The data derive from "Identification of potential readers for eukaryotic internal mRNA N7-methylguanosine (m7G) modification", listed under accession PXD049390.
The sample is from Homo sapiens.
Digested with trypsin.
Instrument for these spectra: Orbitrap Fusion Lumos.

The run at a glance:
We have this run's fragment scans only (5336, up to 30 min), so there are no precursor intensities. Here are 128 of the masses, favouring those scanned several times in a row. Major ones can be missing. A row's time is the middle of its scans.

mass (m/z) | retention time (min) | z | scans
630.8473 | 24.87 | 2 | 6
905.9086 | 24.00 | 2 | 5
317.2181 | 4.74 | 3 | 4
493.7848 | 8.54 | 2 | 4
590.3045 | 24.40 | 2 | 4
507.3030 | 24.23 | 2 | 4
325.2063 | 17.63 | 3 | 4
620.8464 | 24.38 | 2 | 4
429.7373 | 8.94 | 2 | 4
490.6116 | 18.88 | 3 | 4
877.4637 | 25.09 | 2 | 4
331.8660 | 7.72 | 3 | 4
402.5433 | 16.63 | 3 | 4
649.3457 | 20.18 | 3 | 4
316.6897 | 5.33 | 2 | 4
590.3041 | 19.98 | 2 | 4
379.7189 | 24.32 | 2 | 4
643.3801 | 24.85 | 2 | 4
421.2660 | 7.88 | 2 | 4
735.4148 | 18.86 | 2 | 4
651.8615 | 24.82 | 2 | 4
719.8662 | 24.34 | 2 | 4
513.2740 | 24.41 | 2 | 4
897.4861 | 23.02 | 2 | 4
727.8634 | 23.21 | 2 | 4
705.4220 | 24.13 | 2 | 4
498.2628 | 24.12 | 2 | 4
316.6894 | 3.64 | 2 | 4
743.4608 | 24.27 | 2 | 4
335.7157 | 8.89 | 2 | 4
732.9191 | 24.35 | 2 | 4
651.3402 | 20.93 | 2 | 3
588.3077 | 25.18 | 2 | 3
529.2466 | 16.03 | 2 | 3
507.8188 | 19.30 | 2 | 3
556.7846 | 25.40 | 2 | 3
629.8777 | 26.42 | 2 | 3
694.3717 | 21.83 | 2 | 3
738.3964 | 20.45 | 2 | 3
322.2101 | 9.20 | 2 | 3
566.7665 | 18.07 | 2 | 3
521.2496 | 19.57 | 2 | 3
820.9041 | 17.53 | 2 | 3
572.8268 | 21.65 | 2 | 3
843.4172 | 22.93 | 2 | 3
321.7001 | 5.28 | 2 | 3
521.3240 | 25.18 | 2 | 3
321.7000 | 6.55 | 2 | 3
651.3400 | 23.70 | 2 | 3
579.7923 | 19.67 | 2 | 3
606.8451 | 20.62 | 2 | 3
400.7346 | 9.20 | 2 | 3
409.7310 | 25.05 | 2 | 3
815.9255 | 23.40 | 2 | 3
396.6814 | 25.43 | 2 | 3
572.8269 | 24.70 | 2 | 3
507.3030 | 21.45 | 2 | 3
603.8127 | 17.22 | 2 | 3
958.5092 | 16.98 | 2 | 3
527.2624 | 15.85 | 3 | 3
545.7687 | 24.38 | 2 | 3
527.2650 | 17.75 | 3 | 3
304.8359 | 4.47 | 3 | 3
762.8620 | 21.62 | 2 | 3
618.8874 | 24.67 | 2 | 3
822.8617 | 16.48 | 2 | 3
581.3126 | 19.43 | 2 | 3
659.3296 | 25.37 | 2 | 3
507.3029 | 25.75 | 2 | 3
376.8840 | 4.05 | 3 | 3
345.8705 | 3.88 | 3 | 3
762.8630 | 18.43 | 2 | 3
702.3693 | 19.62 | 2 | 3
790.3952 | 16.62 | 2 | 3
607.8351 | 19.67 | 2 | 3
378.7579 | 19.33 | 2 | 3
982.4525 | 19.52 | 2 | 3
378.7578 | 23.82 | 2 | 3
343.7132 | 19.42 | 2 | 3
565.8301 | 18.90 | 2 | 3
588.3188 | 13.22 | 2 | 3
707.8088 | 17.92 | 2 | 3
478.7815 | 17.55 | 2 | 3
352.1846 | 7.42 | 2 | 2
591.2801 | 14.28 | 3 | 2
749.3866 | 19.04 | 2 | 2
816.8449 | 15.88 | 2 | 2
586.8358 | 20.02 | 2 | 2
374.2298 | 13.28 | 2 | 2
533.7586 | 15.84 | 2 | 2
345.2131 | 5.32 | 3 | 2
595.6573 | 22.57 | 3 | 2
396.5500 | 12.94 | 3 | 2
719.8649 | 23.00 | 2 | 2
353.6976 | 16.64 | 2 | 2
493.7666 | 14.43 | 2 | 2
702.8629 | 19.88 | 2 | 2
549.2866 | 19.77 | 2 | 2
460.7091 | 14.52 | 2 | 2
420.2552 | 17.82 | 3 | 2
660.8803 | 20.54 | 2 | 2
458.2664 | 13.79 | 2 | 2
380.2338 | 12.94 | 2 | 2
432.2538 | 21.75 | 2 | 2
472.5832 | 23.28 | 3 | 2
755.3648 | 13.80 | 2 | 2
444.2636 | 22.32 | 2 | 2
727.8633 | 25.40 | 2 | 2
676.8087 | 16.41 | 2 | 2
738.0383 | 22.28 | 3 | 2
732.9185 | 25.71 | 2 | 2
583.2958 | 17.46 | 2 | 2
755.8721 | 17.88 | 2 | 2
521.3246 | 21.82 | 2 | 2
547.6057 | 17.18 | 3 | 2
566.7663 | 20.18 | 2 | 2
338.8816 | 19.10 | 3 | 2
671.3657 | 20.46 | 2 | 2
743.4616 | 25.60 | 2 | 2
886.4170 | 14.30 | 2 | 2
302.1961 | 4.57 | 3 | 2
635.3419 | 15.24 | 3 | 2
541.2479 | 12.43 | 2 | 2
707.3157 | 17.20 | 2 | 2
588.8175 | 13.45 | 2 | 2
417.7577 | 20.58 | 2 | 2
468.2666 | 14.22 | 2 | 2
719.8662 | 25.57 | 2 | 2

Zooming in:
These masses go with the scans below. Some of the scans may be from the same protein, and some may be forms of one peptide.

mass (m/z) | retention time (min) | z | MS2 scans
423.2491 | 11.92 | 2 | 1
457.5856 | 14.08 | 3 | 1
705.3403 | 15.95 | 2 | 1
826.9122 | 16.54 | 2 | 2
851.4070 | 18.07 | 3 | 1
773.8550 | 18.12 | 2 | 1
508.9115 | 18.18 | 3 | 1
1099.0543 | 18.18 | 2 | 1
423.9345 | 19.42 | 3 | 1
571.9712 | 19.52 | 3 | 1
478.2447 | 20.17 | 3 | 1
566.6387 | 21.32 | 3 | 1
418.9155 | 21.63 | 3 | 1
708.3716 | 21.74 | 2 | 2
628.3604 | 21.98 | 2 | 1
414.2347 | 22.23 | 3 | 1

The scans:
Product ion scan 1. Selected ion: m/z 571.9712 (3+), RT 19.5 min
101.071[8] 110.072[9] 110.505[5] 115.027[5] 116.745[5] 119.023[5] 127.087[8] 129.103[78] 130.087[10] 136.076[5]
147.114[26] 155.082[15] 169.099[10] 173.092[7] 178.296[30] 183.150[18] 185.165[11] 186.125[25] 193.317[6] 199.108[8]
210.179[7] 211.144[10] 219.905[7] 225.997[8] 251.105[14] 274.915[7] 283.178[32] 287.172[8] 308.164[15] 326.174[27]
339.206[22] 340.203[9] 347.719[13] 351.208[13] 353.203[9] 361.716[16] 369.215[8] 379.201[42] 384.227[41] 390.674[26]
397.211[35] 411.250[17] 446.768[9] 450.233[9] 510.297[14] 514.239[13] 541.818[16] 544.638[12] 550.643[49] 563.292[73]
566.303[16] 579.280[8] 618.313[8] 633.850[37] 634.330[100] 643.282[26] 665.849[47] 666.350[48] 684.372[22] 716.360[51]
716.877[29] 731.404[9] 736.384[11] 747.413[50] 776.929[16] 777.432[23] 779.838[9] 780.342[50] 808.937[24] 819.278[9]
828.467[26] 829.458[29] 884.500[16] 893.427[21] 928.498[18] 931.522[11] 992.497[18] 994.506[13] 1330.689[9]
Sequence: PGKTPIQVLHEYGM[+15.9949]K
Confidence: 99%
Fragment assignments:
m/z 101.071: imm(Q)
m/z 110.072: imm(H)
m/z 127.087: a2
m/z 129.103: y1-H2O
m/z 130.087: y1-NH3
m/z 136.076: imm(Y)
m/z 147.114: y1
m/z 155.082: b2
m/z 283.178: b3
m/z 287.172: y3-CH4SO
m/z 339.206: internal-PIQ
m/z 353.203: b7-NH3++
m/z 361.716: b7++
m/z 384.227: b4
m/z 390.674: y6++
m/z 411.250: b8++
m/z 514.239: y4
m/z 550.643: precursor-CH4SO+++
m/z 566.303: precursor-NH3+++
m/z 579.280: y5-CH4SO
m/z 633.850: y11-CH4SO++
m/z 643.282: y5
m/z 665.849: y11++
m/z 666.350: y11++ 13C
m/z 776.929: y14-CH4SO++
m/z 777.432: y14-CH4SO++ 13C
m/z 780.342: y6
m/z 808.937: y14++
m/z 893.427: y7
m/z 928.498: y8-CH4SO
m/z 992.497: y8
m/z 1330.689: y11

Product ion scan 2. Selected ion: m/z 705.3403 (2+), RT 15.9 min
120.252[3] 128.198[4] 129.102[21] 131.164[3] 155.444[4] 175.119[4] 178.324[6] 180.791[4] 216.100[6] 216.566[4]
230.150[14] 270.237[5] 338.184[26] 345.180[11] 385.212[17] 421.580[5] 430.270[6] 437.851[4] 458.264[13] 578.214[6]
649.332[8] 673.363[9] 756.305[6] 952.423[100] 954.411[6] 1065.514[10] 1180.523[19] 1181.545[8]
Sequence: TKN[+0.9840]IPVYEC[+57.0215]ER
Confidence: 99%
Fragment assignments:
m/z 175.119: y1
m/z 230.150: b2
m/z 345.180: b3
m/z 430.270: a4
m/z 458.264: b4
m/z 756.305: y5
m/z 952.423: y7
m/z 1065.514: y8
m/z 1180.523: y9

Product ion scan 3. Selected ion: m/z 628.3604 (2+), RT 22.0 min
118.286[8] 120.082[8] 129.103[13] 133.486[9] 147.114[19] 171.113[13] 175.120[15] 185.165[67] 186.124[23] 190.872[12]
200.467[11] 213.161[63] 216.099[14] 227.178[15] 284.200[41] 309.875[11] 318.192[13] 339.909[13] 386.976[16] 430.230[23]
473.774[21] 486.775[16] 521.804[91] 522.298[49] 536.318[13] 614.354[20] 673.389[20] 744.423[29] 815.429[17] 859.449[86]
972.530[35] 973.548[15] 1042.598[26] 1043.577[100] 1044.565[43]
Sequence: IVALN[+0.9840]AHTFLR
Confidence: 99%
Fragment assignments:
m/z 120.082: imm(F)
m/z 171.113: internal-VA
m/z 175.120: y1
m/z 185.165: a2
m/z 213.161: b2
m/z 284.200: b3
m/z 430.230: y7++
m/z 486.775: y8++
m/z 522.298: y9++
m/z 536.318: y4
m/z 673.389: y5
m/z 744.423: y6
m/z 859.449: y7
m/z 972.530: y8
m/z 1043.577: y9

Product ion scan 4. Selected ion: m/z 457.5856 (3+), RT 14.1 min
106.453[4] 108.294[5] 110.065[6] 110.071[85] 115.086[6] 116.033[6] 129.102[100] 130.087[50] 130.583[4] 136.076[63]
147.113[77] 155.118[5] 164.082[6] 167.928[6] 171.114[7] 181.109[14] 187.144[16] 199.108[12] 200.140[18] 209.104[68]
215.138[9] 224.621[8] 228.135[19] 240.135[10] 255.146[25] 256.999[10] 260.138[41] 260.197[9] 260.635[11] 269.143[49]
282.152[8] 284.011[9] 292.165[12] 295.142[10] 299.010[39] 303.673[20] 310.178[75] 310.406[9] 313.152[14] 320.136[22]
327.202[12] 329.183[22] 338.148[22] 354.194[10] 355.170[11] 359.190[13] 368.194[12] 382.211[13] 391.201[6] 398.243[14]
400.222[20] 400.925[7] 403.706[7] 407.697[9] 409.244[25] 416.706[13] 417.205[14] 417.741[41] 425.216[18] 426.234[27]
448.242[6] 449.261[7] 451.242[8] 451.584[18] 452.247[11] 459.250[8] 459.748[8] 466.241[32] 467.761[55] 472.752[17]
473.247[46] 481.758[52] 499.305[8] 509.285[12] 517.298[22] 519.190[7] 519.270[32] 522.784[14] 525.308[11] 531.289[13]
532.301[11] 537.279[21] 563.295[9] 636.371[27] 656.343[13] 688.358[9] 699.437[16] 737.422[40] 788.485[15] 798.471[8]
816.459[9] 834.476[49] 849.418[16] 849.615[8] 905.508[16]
Sequence: HAEKAPTNIVYK
Confidence: 99%
Fragment assignments:
m/z 110.071: imm(H)
m/z 129.102: y1-H2O
m/z 130.087: y1-NH3
m/z 136.076: imm(Y)
m/z 147.113: y1
m/z 171.114: internal-PT-CO
m/z 181.109: a2
m/z 199.108: internal-PT
m/z 200.140: internal-KA
m/z 209.104: b2
m/z 224.621: b4-H2O++
m/z 228.135: internal-NI
m/z 260.138: b5-H2O++
m/z 269.143: b5++
m/z 292.165: y2-H2O
m/z 295.142: internal-PTN-H2O
m/z 310.178: y2
m/z 313.152: internal-PTN
m/z 320.136: b3-H2O
m/z 327.202: internal-NIV
m/z 329.183: internal-AEK
m/z 338.148: b3
m/z 359.190: b7-H2O++
m/z 368.194: b7++
m/z 398.243: internal-KAPT
m/z 400.222: internal-AEKA
m/z 409.244: y3
m/z 416.706: b8-NH3++
m/z 417.741: y7++
m/z 425.216: b8++
m/z 426.234: internal-EKAP
m/z 451.584: precursor-H2O+++
m/z 466.241: b4
m/z 472.752: b9-H2O++
m/z 473.247: b9-NH3++
m/z 481.758: b9++
m/z 509.285: a5
m/z 517.298: y9++
m/z 519.270: b5-H2O
m/z 522.784: b10-NH3++
m/z 525.308: internal-PTNIV
m/z 531.289: b10++
m/z 537.279: b5
m/z 636.371: y5
m/z 737.422: y6
m/z 816.459: y7-H2O
m/z 834.476: y7
m/z 849.418: b8
m/z 905.508: y8

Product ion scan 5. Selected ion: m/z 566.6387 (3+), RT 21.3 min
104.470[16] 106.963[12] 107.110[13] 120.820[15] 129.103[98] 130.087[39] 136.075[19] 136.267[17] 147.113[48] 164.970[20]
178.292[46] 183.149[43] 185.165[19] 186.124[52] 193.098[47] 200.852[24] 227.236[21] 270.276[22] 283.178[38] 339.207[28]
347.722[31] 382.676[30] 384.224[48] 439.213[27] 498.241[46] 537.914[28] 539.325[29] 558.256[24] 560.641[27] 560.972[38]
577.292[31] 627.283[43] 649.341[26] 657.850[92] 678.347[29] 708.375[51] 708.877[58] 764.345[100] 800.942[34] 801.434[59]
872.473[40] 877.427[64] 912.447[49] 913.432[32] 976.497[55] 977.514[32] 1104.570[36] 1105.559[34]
Compared with scan 1, the neutral mass is about 16.00 Da lighter. Recurring here: that scan's b3, b4 and y1. Moved by the same mass, divided by the ion's charge: scan 1's y4 to 498.241, y5 to 627.283, y6 to 764.345, y6++ to 382.676, y7 to 877.427.
Sequence: PGKTPIQVLHEYGMK
Confidence: 99%
Fragment assignments:
m/z 129.103: y1-H2O
m/z 130.087: y1-NH3
m/z 136.075: imm(Y)
m/z 147.113: y1
m/z 186.124: internal-GK
m/z 283.178: b3
m/z 339.207: internal-PIQ
m/z 382.676: y6++
m/z 384.224: b4
m/z 439.213: y7++
m/z 498.241: y4
m/z 560.641: precursor-H2O+++
m/z 560.972: precursor-NH3+++
m/z 627.283: y5
m/z 649.341: y11-NH3++
m/z 657.850: y11++
m/z 708.375: y12++
m/z 708.877: y12++ 13C
m/z 764.345: y6
m/z 800.942: y14++
m/z 877.427: y7
m/z 976.497: y8

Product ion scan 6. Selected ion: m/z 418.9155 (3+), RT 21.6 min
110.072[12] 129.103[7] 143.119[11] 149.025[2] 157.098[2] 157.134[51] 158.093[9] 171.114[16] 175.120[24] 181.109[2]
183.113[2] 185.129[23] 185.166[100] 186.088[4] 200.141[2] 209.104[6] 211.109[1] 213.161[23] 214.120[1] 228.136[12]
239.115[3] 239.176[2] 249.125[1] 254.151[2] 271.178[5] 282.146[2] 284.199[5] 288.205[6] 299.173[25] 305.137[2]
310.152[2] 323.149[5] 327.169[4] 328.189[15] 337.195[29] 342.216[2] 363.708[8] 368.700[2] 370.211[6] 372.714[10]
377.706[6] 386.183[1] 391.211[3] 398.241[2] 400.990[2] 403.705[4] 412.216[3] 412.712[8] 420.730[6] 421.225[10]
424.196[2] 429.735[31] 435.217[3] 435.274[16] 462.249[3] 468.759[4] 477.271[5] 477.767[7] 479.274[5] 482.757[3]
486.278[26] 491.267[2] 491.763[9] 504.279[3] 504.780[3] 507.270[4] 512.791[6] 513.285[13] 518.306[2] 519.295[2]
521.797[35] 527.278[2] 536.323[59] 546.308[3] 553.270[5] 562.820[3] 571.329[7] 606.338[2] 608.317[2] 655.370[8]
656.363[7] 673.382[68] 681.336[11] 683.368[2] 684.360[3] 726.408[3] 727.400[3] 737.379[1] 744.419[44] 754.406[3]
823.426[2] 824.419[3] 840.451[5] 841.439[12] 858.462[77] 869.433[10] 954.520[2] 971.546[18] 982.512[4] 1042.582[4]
Compared with scan 3, this peptide measures about 0.98 Da lighter. Recurring here: scan 3's b2, b3, y1, y4, y5 and y6. Shifted by that mass, divided by the ion's charge: scan 3's y7 to 858.462, y7++ to 429.735, y8 to 971.546, y8++ to 486.278, y9 to 1042.582.
Sequence: IVALNAHTFLR
Confidence: 99%
Fragment assignments:
m/z 110.072: imm(H)
m/z 143.119: internal-VA-CO
m/z 157.134: internal-AL-CO
m/z 158.093: y1-NH3
m/z 171.114: internal-VA
m/z 175.120: y1
m/z 181.109: internal-AH-CO
m/z 185.129: internal-AL
m/z 185.166: a2
m/z 186.088: internal-NA
m/z 200.141: internal-LN-CO
m/z 209.104: internal-AH
m/z 213.161: b2
m/z 228.136: internal-LN
m/z 239.115: internal-HT
m/z 249.125: internal-TF
m/z 271.178: y2-NH3
m/z 284.199: b3
m/z 288.205: y2
m/z 299.173: internal-ALN
m/z 310.152: internal-AHT
m/z 323.149: internal-NAH
m/z 328.189: y5-H2O++
m/z 337.195: y5++
m/z 363.708: y6-H2O++
m/z 370.211: internal-ALNA
m/z 372.714: y6++
m/z 386.183: internal-HTF
m/z 398.241: internal-VALN
m/z 420.730: y7-H2O++
m/z 421.225: y7-NH3++
m/z 424.196: internal-NAHT
m/z 429.735: y7++
m/z 435.274: y3
m/z 477.271: y8-H2O++
m/z 477.767: y8-NH3++
m/z 486.278: y8++
m/z 512.791: y9-H2O++
m/z 513.285: y9-NH3++
m/z 518.306: y4-H2O
m/z 519.295: y4-NH3
m/z 521.797: y9++
m/z 536.323: y4
m/z 562.820: y10-NH3++
m/z 571.329: y10++
m/z 655.370: y5-H2O
m/z 673.382: y5
m/z 726.408: y6-H2O
m/z 727.400: y6-NH3
m/z 744.419: y6
m/z 840.451: y7-H2O
m/z 841.439: y7-NH3
m/z 858.462: y7
m/z 954.520: y8-NH3
m/z 971.546: y8
m/z 1042.582: y9

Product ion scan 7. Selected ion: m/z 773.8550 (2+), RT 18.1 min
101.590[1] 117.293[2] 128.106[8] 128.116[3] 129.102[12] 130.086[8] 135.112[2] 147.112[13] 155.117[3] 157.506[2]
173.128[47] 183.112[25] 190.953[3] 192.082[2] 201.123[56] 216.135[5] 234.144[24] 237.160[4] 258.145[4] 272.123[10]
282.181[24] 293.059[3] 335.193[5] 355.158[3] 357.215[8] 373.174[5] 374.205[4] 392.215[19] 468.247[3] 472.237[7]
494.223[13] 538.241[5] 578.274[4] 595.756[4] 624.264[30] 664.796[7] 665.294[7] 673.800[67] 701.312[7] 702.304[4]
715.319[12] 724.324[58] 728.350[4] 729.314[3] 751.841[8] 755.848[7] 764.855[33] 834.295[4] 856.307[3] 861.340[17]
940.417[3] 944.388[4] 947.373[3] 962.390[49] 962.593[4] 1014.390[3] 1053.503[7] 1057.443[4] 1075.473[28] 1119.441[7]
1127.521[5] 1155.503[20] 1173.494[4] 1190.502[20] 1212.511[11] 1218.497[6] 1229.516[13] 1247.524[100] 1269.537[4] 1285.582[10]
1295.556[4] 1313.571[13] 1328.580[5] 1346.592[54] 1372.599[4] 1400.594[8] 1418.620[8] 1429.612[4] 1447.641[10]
Sequence: VTVGDITC[+57.0215]TGEGTSK, carrying a sodium ion in place of a proton (+21.982 Da) at an undetermined site
Confidence: 90%
Fragment assignments:
m/z 129.102: y1-H2O
m/z 130.086: y1-NH3
m/z 147.112: y1
m/z 173.128: a2
m/z 183.112: b2-H2O
m/z 201.123: b2
m/z 216.135: y2-H2O
m/z 234.144: y2
m/z 258.145: internal-TVG
m/z 272.123: internal-VGD
m/z 282.181: b3-H2O
m/z 335.193: y3
m/z 357.215: b4
m/z 373.174: internal-TVGD
m/z 374.205: y4-H2O
m/z 392.215: y4
m/z 472.237: b5
m/z 538.241: y10++
m/z 595.756: y11++
m/z 624.264: y12++
m/z 664.796: y13-H2O++
m/z 665.294: y13-NH3++
m/z 673.800: y13++
m/z 701.312: y7
m/z 715.319: y14-H2O++
m/z 724.324: y14++
m/z 764.855: precursor-H2O++
m/z 861.340: y8
m/z 944.388: y9-H2O
m/z 962.390: y9
m/z 1075.473: y10
m/z 1155.503: b11
m/z 1190.502: y11
m/z 1212.511: b12
m/z 1229.516: y12-H2O
m/z 1247.524: y12
m/z 1285.582: a13
m/z 1295.556: b13-H2O
m/z 1313.571: b13
m/z 1328.580: y13-H2O
m/z 1346.592: y13
m/z 1372.599: a14
m/z 1400.594: b14
m/z 1447.641: y14

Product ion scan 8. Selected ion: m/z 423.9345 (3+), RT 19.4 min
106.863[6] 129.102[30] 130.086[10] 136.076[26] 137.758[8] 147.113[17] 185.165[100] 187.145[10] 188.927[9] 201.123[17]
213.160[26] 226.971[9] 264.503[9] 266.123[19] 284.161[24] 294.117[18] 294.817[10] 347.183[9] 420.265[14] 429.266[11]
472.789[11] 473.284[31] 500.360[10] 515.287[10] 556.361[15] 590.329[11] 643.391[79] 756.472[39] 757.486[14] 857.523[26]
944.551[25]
Sequence: LVLSTLSGRPVK
Confidence: 99%
Fragment assignments:
m/z 129.102: y1-H2O
m/z 130.086: y1-NH3
m/z 147.113: y1
m/z 185.165: a2
m/z 201.123: internal-LS
m/z 213.160: b2
m/z 420.265: y8-H2O++
m/z 429.266: y8++
m/z 472.789: y9++
m/z 556.361: y5
m/z 643.391: y6
m/z 756.472: y7
m/z 857.523: y8
m/z 944.551: y9

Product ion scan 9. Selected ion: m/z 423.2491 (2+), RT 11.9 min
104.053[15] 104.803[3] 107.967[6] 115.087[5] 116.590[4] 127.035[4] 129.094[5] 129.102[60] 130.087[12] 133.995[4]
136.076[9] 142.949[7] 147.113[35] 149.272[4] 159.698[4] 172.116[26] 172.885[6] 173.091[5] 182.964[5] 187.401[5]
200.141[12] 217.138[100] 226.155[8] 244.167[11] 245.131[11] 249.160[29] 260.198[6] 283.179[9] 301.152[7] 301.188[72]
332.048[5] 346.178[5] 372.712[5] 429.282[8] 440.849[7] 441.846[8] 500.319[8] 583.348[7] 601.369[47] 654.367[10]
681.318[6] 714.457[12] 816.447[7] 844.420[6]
Sequence: MITAKPGK
Confidence: 99%
Fragment assignments:
m/z 104.053: imm(M)
m/z 129.102: y1-H2O
m/z 130.087: y1-NH3
m/z 147.113: y1
m/z 173.091: internal-TA
m/z 200.141: internal-AK
m/z 217.138: a2
m/z 226.155: internal-KP
m/z 245.131: b2
m/z 283.179: y3-H2O
m/z 301.188: y3
m/z 346.178: b3
m/z 429.282: y4
m/z 500.319: y5
m/z 601.369: y6
m/z 714.457: y7

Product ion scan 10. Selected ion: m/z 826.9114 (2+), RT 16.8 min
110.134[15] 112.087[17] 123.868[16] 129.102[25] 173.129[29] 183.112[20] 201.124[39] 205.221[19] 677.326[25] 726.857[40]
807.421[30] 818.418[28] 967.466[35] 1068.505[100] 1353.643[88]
Relative to scan 7, the neutral mass is about 106.11 Da heavier. Shared peaks include scan 7's b2. Shifted by that mass, divided by the ion's charge: scan 7's y7 to 807.421 (y8 here), y8 to 967.466 (y9 here), y9 to 1068.505 (y10 here), y12 to 1353.643 (y13 here), y12++ to 677.326 (y13++ here).
Sequence: VTVGDITC[+57.0215]TGEGTSKK
Confidence: 90%
Fragment assignments:
m/z 129.102: y1-H2O
m/z 173.129: a2
m/z 183.112: b2-H2O
m/z 201.124: b2
m/z 677.326: y13++
m/z 726.857: y14++
m/z 807.421: y8
m/z 818.418: precursor-NH3++
m/z 967.466: y9
m/z 1068.505: y10
m/z 1353.643: y13

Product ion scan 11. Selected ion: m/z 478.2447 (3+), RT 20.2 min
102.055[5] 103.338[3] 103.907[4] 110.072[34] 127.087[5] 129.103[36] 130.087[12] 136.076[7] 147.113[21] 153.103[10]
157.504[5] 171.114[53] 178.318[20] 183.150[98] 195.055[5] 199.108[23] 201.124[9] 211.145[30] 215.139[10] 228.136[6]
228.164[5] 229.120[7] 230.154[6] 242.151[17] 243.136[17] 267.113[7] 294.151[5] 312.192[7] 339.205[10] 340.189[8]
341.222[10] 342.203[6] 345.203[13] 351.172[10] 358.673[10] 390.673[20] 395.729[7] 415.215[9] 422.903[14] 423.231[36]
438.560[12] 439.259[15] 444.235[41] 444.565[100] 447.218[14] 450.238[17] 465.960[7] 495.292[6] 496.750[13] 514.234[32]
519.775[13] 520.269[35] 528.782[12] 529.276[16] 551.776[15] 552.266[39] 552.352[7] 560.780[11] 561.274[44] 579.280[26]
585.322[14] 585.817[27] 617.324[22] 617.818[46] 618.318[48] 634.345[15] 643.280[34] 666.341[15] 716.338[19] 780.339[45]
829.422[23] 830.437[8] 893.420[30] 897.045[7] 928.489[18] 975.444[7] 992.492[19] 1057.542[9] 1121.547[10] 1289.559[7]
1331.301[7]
Relative to scan 1, the neutral mass is about 281.18 Da lighter. Shared peaks include scan 1's y1, y4, y5, y6, y6++, y7 and y8.
Sequence: TPIQ[+0.9840]VLHEYGM[+15.9949]K
Confidence: 98%
Fragment assignments:
m/z 102.055: imm(E)
m/z 110.072: imm(H)
m/z 129.103: y1-H2O
m/z 130.087: y1-NH3
m/z 136.076: imm(Y)
m/z 147.113: y1
m/z 171.114: a2
m/z 199.108: b2
m/z 294.151: y2
m/z 312.192: b3
m/z 340.189: internal-PIQ[+0.9840]
m/z 342.203: internal-IQ[+0.9840]V
m/z 351.172: y3
m/z 358.673: y6-CH4SO++
m/z 390.673: y6++
m/z 395.729: b7++
m/z 415.215: y7-CH4SO++
m/z 423.231: b4-H2O
m/z 439.259: internal-PIQ[+0.9840]V
m/z 444.565: y11+++
m/z 447.218: y7++
m/z 450.238: y4-CH4SO
m/z 496.750: y8++
m/z 514.234: y4
m/z 529.276: y9-CH4SO++
m/z 552.266: y9-H2O++
m/z 561.274: y9++
m/z 579.280: y5-CH4SO
m/z 585.817: y10-CH4SO++
m/z 617.818: y10++
m/z 618.318: y10++ 13C
m/z 634.345: y11-CH4SO++
m/z 643.280: y5
m/z 666.341: y11++
m/z 716.338: y6-CH4SO
m/z 780.339: y6
m/z 829.422: y7-CH4SO
m/z 893.420: y7
m/z 928.489: y8-CH4SO
m/z 992.492: y8
m/z 1057.542: y9-CH4SO
m/z 1121.547: y9

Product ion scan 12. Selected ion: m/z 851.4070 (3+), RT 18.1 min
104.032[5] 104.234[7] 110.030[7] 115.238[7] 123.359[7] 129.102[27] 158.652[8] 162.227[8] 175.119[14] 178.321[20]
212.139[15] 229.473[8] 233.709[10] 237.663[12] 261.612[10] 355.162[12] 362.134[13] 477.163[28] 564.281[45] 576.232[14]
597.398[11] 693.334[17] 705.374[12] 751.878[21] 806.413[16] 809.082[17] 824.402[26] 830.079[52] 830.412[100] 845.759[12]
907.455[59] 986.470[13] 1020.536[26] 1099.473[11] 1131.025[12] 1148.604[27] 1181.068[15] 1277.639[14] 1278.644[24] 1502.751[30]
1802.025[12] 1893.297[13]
Sequence: KM[+15.9949]QQENM[+15.9949]KPQEQLTLEPYER
Confidence: 90%
Fragment assignments:
m/z 175.119: y1
m/z 212.139: b2-CH4SO
m/z 355.162: internal-PQE
m/z 564.281: y4
m/z 693.334: y5
m/z 751.878: y12++
m/z 806.413: y6
m/z 830.079: precursor-CH4SO+++
m/z 830.412: precursor-CH4SO+++ 13C
m/z 907.455: y7
m/z 986.470: b16-NH3++
m/z 1020.536: y8
m/z 1148.604: y9
m/z 1277.639: y10
m/z 1502.751: y12

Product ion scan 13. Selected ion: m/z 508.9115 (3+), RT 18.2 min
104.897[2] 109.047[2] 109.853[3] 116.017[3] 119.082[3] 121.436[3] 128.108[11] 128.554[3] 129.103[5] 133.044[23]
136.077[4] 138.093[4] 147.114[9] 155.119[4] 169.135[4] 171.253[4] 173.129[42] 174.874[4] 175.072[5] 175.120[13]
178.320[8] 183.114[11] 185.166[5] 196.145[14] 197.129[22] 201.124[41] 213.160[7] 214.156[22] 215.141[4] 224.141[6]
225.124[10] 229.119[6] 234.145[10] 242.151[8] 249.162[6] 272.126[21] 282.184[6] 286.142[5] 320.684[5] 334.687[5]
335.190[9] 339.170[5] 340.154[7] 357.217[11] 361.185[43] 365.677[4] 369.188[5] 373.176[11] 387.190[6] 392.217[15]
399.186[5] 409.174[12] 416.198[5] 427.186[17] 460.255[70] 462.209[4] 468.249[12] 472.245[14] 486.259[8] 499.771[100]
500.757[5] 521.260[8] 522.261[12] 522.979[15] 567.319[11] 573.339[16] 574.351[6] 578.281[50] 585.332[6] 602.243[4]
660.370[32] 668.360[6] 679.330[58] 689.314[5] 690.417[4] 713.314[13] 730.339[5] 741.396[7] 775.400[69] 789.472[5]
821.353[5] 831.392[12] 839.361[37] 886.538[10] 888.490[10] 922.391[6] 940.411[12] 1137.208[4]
Compared with scan 7, this peptide measures about 21.98 Da lighter. Shared peaks include that scan's b2, b4, b5, y1, y2 and y4. Shifted by that mass: that scan's y7 to 679.330, y8 to 839.361, y9 to 940.411.
Sequence: VTVGDITC[+57.0215]TGEGTSK
Confidence: 99%
Fragment assignments:
m/z 129.103: y1-H2O
m/z 133.044: imm(C(cam))
m/z 147.114: y1
m/z 173.129: a2
m/z 183.114: b2-H2O
m/z 201.124: b2
m/z 234.145: y2
m/z 272.126: internal-VGD
m/z 282.184: b3-H2O
m/z 286.142: internal-GDI
m/z 357.217: b4
m/z 373.176: internal-TVGD
m/z 387.190: internal-GDIT
m/z 392.217: y4
m/z 472.245: b5
m/z 521.260: y5
m/z 567.319: b6-H2O
m/z 578.281: y6
m/z 585.332: b6
m/z 668.360: b7-H2O
m/z 679.330: y7
m/z 821.353: y8-H2O
m/z 839.361: y8
m/z 922.391: y9-H2O
m/z 940.411: y9
Apparently also in the isolation window: QLDSIVGER/2 at m/z 508.77, with y1 175.120, b2 242.151, y3 361.185, y4 460.255, y5 573.339, y6 660.370, y7 775.400, y8 888.490

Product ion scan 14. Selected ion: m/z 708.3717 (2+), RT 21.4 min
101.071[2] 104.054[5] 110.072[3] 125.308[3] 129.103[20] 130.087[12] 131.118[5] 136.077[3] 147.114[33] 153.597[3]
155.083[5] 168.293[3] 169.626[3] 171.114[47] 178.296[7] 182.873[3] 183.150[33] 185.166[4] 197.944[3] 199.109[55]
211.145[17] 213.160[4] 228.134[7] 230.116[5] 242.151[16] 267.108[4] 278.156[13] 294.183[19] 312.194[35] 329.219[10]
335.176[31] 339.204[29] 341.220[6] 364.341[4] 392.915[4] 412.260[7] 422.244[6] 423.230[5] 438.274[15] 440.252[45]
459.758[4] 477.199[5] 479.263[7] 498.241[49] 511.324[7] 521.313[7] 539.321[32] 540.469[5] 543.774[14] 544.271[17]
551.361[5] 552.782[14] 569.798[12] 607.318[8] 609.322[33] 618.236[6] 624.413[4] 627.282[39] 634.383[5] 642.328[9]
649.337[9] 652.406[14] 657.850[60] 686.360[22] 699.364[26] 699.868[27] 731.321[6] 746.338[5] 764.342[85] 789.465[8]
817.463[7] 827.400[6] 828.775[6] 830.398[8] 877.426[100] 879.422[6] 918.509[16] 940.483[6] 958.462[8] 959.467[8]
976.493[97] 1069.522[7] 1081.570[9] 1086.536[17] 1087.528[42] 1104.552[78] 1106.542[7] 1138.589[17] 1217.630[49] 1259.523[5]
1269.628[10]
Relative to scan 5, the neutral mass is about 282.17 Da lighter. Recurring here: scan 5's y1, y4, y5, y6, y7, y8 and y11++.
Sequence: TPIQVLHEYGMK
Confidence: 99%
Fragment assignments:
m/z 101.071: imm(Q)
m/z 104.054: imm(M)
m/z 110.072: imm(H)
m/z 129.103: y1-H2O
m/z 130.087: y1-NH3
m/z 136.077: imm(Y)
m/z 147.114: y1
m/z 171.114: a2
m/z 183.150: internal-PI-CO
m/z 185.166: internal-VL-CO
m/z 199.109: b2
m/z 211.145: internal-PI
m/z 213.160: internal-VL
m/z 228.134: internal-QV
m/z 242.151: internal-IQ
m/z 267.108: internal-HE
m/z 278.156: y2
m/z 294.183: b3-H2O
m/z 312.194: b3
m/z 335.176: y3
m/z 339.204: internal-PIQ
m/z 341.220: internal-IQV
m/z 412.260: a4
m/z 422.244: b4-H2O
m/z 423.230: b4-NH3
m/z 438.274: internal-PIQV
m/z 440.252: b4
m/z 459.758: b8++
m/z 479.263: internal-VLHE
m/z 498.241: y4
m/z 511.324: a5
m/z 521.313: b5-H2O
m/z 539.321: b5
m/z 543.774: y9-H2O++
m/z 544.271: y9-NH3++
m/z 551.361: internal-PIQVL
m/z 552.782: y9++
m/z 569.798: b10++
m/z 609.322: y10++
m/z 624.413: a6
m/z 627.282: y5
m/z 649.337: y11-NH3++
m/z 652.406: b6
m/z 657.850: y11++
m/z 699.364: precursor-H2O++
m/z 699.868: precursor-H2O++ 13C
m/z 746.338: y6-H2O
m/z 764.342: y6
m/z 789.465: b7
m/z 877.426: y7
m/z 918.509: b8
m/z 959.467: y8-NH3
m/z 976.493: y8
m/z 1081.570: b9
m/z 1086.536: y9-H2O
m/z 1087.528: y9-NH3
m/z 1104.552: y9
m/z 1138.589: b10
m/z 1217.630: y10
m/z 1269.628: b11

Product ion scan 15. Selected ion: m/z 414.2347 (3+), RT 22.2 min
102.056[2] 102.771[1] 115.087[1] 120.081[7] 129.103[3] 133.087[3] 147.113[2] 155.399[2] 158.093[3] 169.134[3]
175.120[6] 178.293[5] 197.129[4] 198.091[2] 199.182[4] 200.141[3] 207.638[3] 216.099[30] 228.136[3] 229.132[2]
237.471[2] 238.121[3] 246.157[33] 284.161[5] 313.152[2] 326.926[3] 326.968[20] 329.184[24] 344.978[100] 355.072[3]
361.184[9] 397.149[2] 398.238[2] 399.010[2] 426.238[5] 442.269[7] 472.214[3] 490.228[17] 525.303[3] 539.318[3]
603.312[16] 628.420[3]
Sequence: TNIIPVIEDAR
Confidence: 95%
Fragment assignments:
m/z 102.056: imm(E)
m/z 158.093: y1-NH3
m/z 169.134: internal-PV-CO
m/z 175.120: y1
m/z 197.129: internal-PV
m/z 198.091: b2-H2O
m/z 200.141: internal-NI-CO
m/z 216.099: b2
m/z 228.136: internal-NI
m/z 229.132: y2-NH3
m/z 246.157: y2
m/z 329.184: b3
m/z 361.184: y3
m/z 442.269: b4
m/z 472.214: y4-H2O
m/z 490.228: y4
m/z 539.318: b5
m/z 603.312: y5

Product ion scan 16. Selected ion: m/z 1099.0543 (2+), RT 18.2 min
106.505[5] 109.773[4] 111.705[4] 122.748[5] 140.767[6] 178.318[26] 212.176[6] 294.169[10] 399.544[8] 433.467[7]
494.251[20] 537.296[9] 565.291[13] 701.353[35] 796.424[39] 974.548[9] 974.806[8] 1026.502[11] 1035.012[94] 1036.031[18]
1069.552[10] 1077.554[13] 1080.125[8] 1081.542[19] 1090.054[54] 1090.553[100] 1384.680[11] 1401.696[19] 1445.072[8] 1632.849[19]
Sequence: HRAEAPPLEREDSGTFSLGK
Confidence: 60%
Also possible: another sequence or form - 40%
Fragment assignments:
m/z 294.169: b2
m/z 494.251: b4
m/z 537.296: a5
m/z 565.291: b5
m/z 701.353: b12++
m/z 796.424: y8
m/z 1090.054: precursor-H2O++
m/z 1090.553: precursor-NH3++
m/z 1384.680: b12-NH3
m/z 1401.696: b12
m/z 1632.849: y15

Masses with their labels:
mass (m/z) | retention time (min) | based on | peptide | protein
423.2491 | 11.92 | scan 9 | MITAKPGK | PRKRA
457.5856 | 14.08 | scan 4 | HAEKAPTNIVYK | RPA2
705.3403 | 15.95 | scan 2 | TKN[+0.9840]IPVYEC[+57.0215]ER | PRKRA
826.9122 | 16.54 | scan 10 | VTVGDITC[+57.0215]TGEGTSKK | PRKRA
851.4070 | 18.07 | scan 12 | KM[+15.9949]QQENM[+15.9949]KPQEQLTLEPYER | FBL
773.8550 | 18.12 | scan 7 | VTVGDITC[+57.0215]TGEGTSK, carrying a sodium ion in place of a proton (+21.982 Da) at an undetermined site | PRKRA
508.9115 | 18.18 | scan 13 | VTVGDITC[+57.0215]TGEGTSK | PRKRA
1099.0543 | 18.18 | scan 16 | HRAEAPPLEREDSGTFSLGK (uncertain) | PRKRA, if the peptide is right
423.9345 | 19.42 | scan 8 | LVLSTLSGRPVK | RCL1
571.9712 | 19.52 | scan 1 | PGKTPIQVLHEYGM[+15.9949]K | PRKRA
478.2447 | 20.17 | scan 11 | TPIQ[+0.9840]VLHEYGM[+15.9949]K | PRKRA
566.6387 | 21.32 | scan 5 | PGKTPIQVLHEYGMK | PRKRA
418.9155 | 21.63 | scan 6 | IVALNAHTFLR | FBL (or a close relative)
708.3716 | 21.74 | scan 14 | TPIQVLHEYGMK | PRKRA
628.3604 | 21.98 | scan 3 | IVALN[+0.9840]AHTFLR | FBL (or a close relative)
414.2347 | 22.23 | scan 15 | TNIIPVIEDAR | FBL (or a close relative)

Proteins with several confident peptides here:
- Scans 1, 2, 5, 7, 9, 10, 11, 13 and 14: 6 peptides of Interferon-inducible double-stranded RNA-dependent protein kinase activator A (PRKRA, O75569). These scans cover residues 26-56 and 70-85 of its 313 residues. Scan 16 may belong here too.
- Scans 3, 6, 12 and 15: 3 peptides of rRNA 2'-O-methyltransferase fibrillarin (FBL, P22087). These scans cover residues 208-218, 245-255 and 285-304 of its 321 residues. 2 of the peptides could also come from a close relative.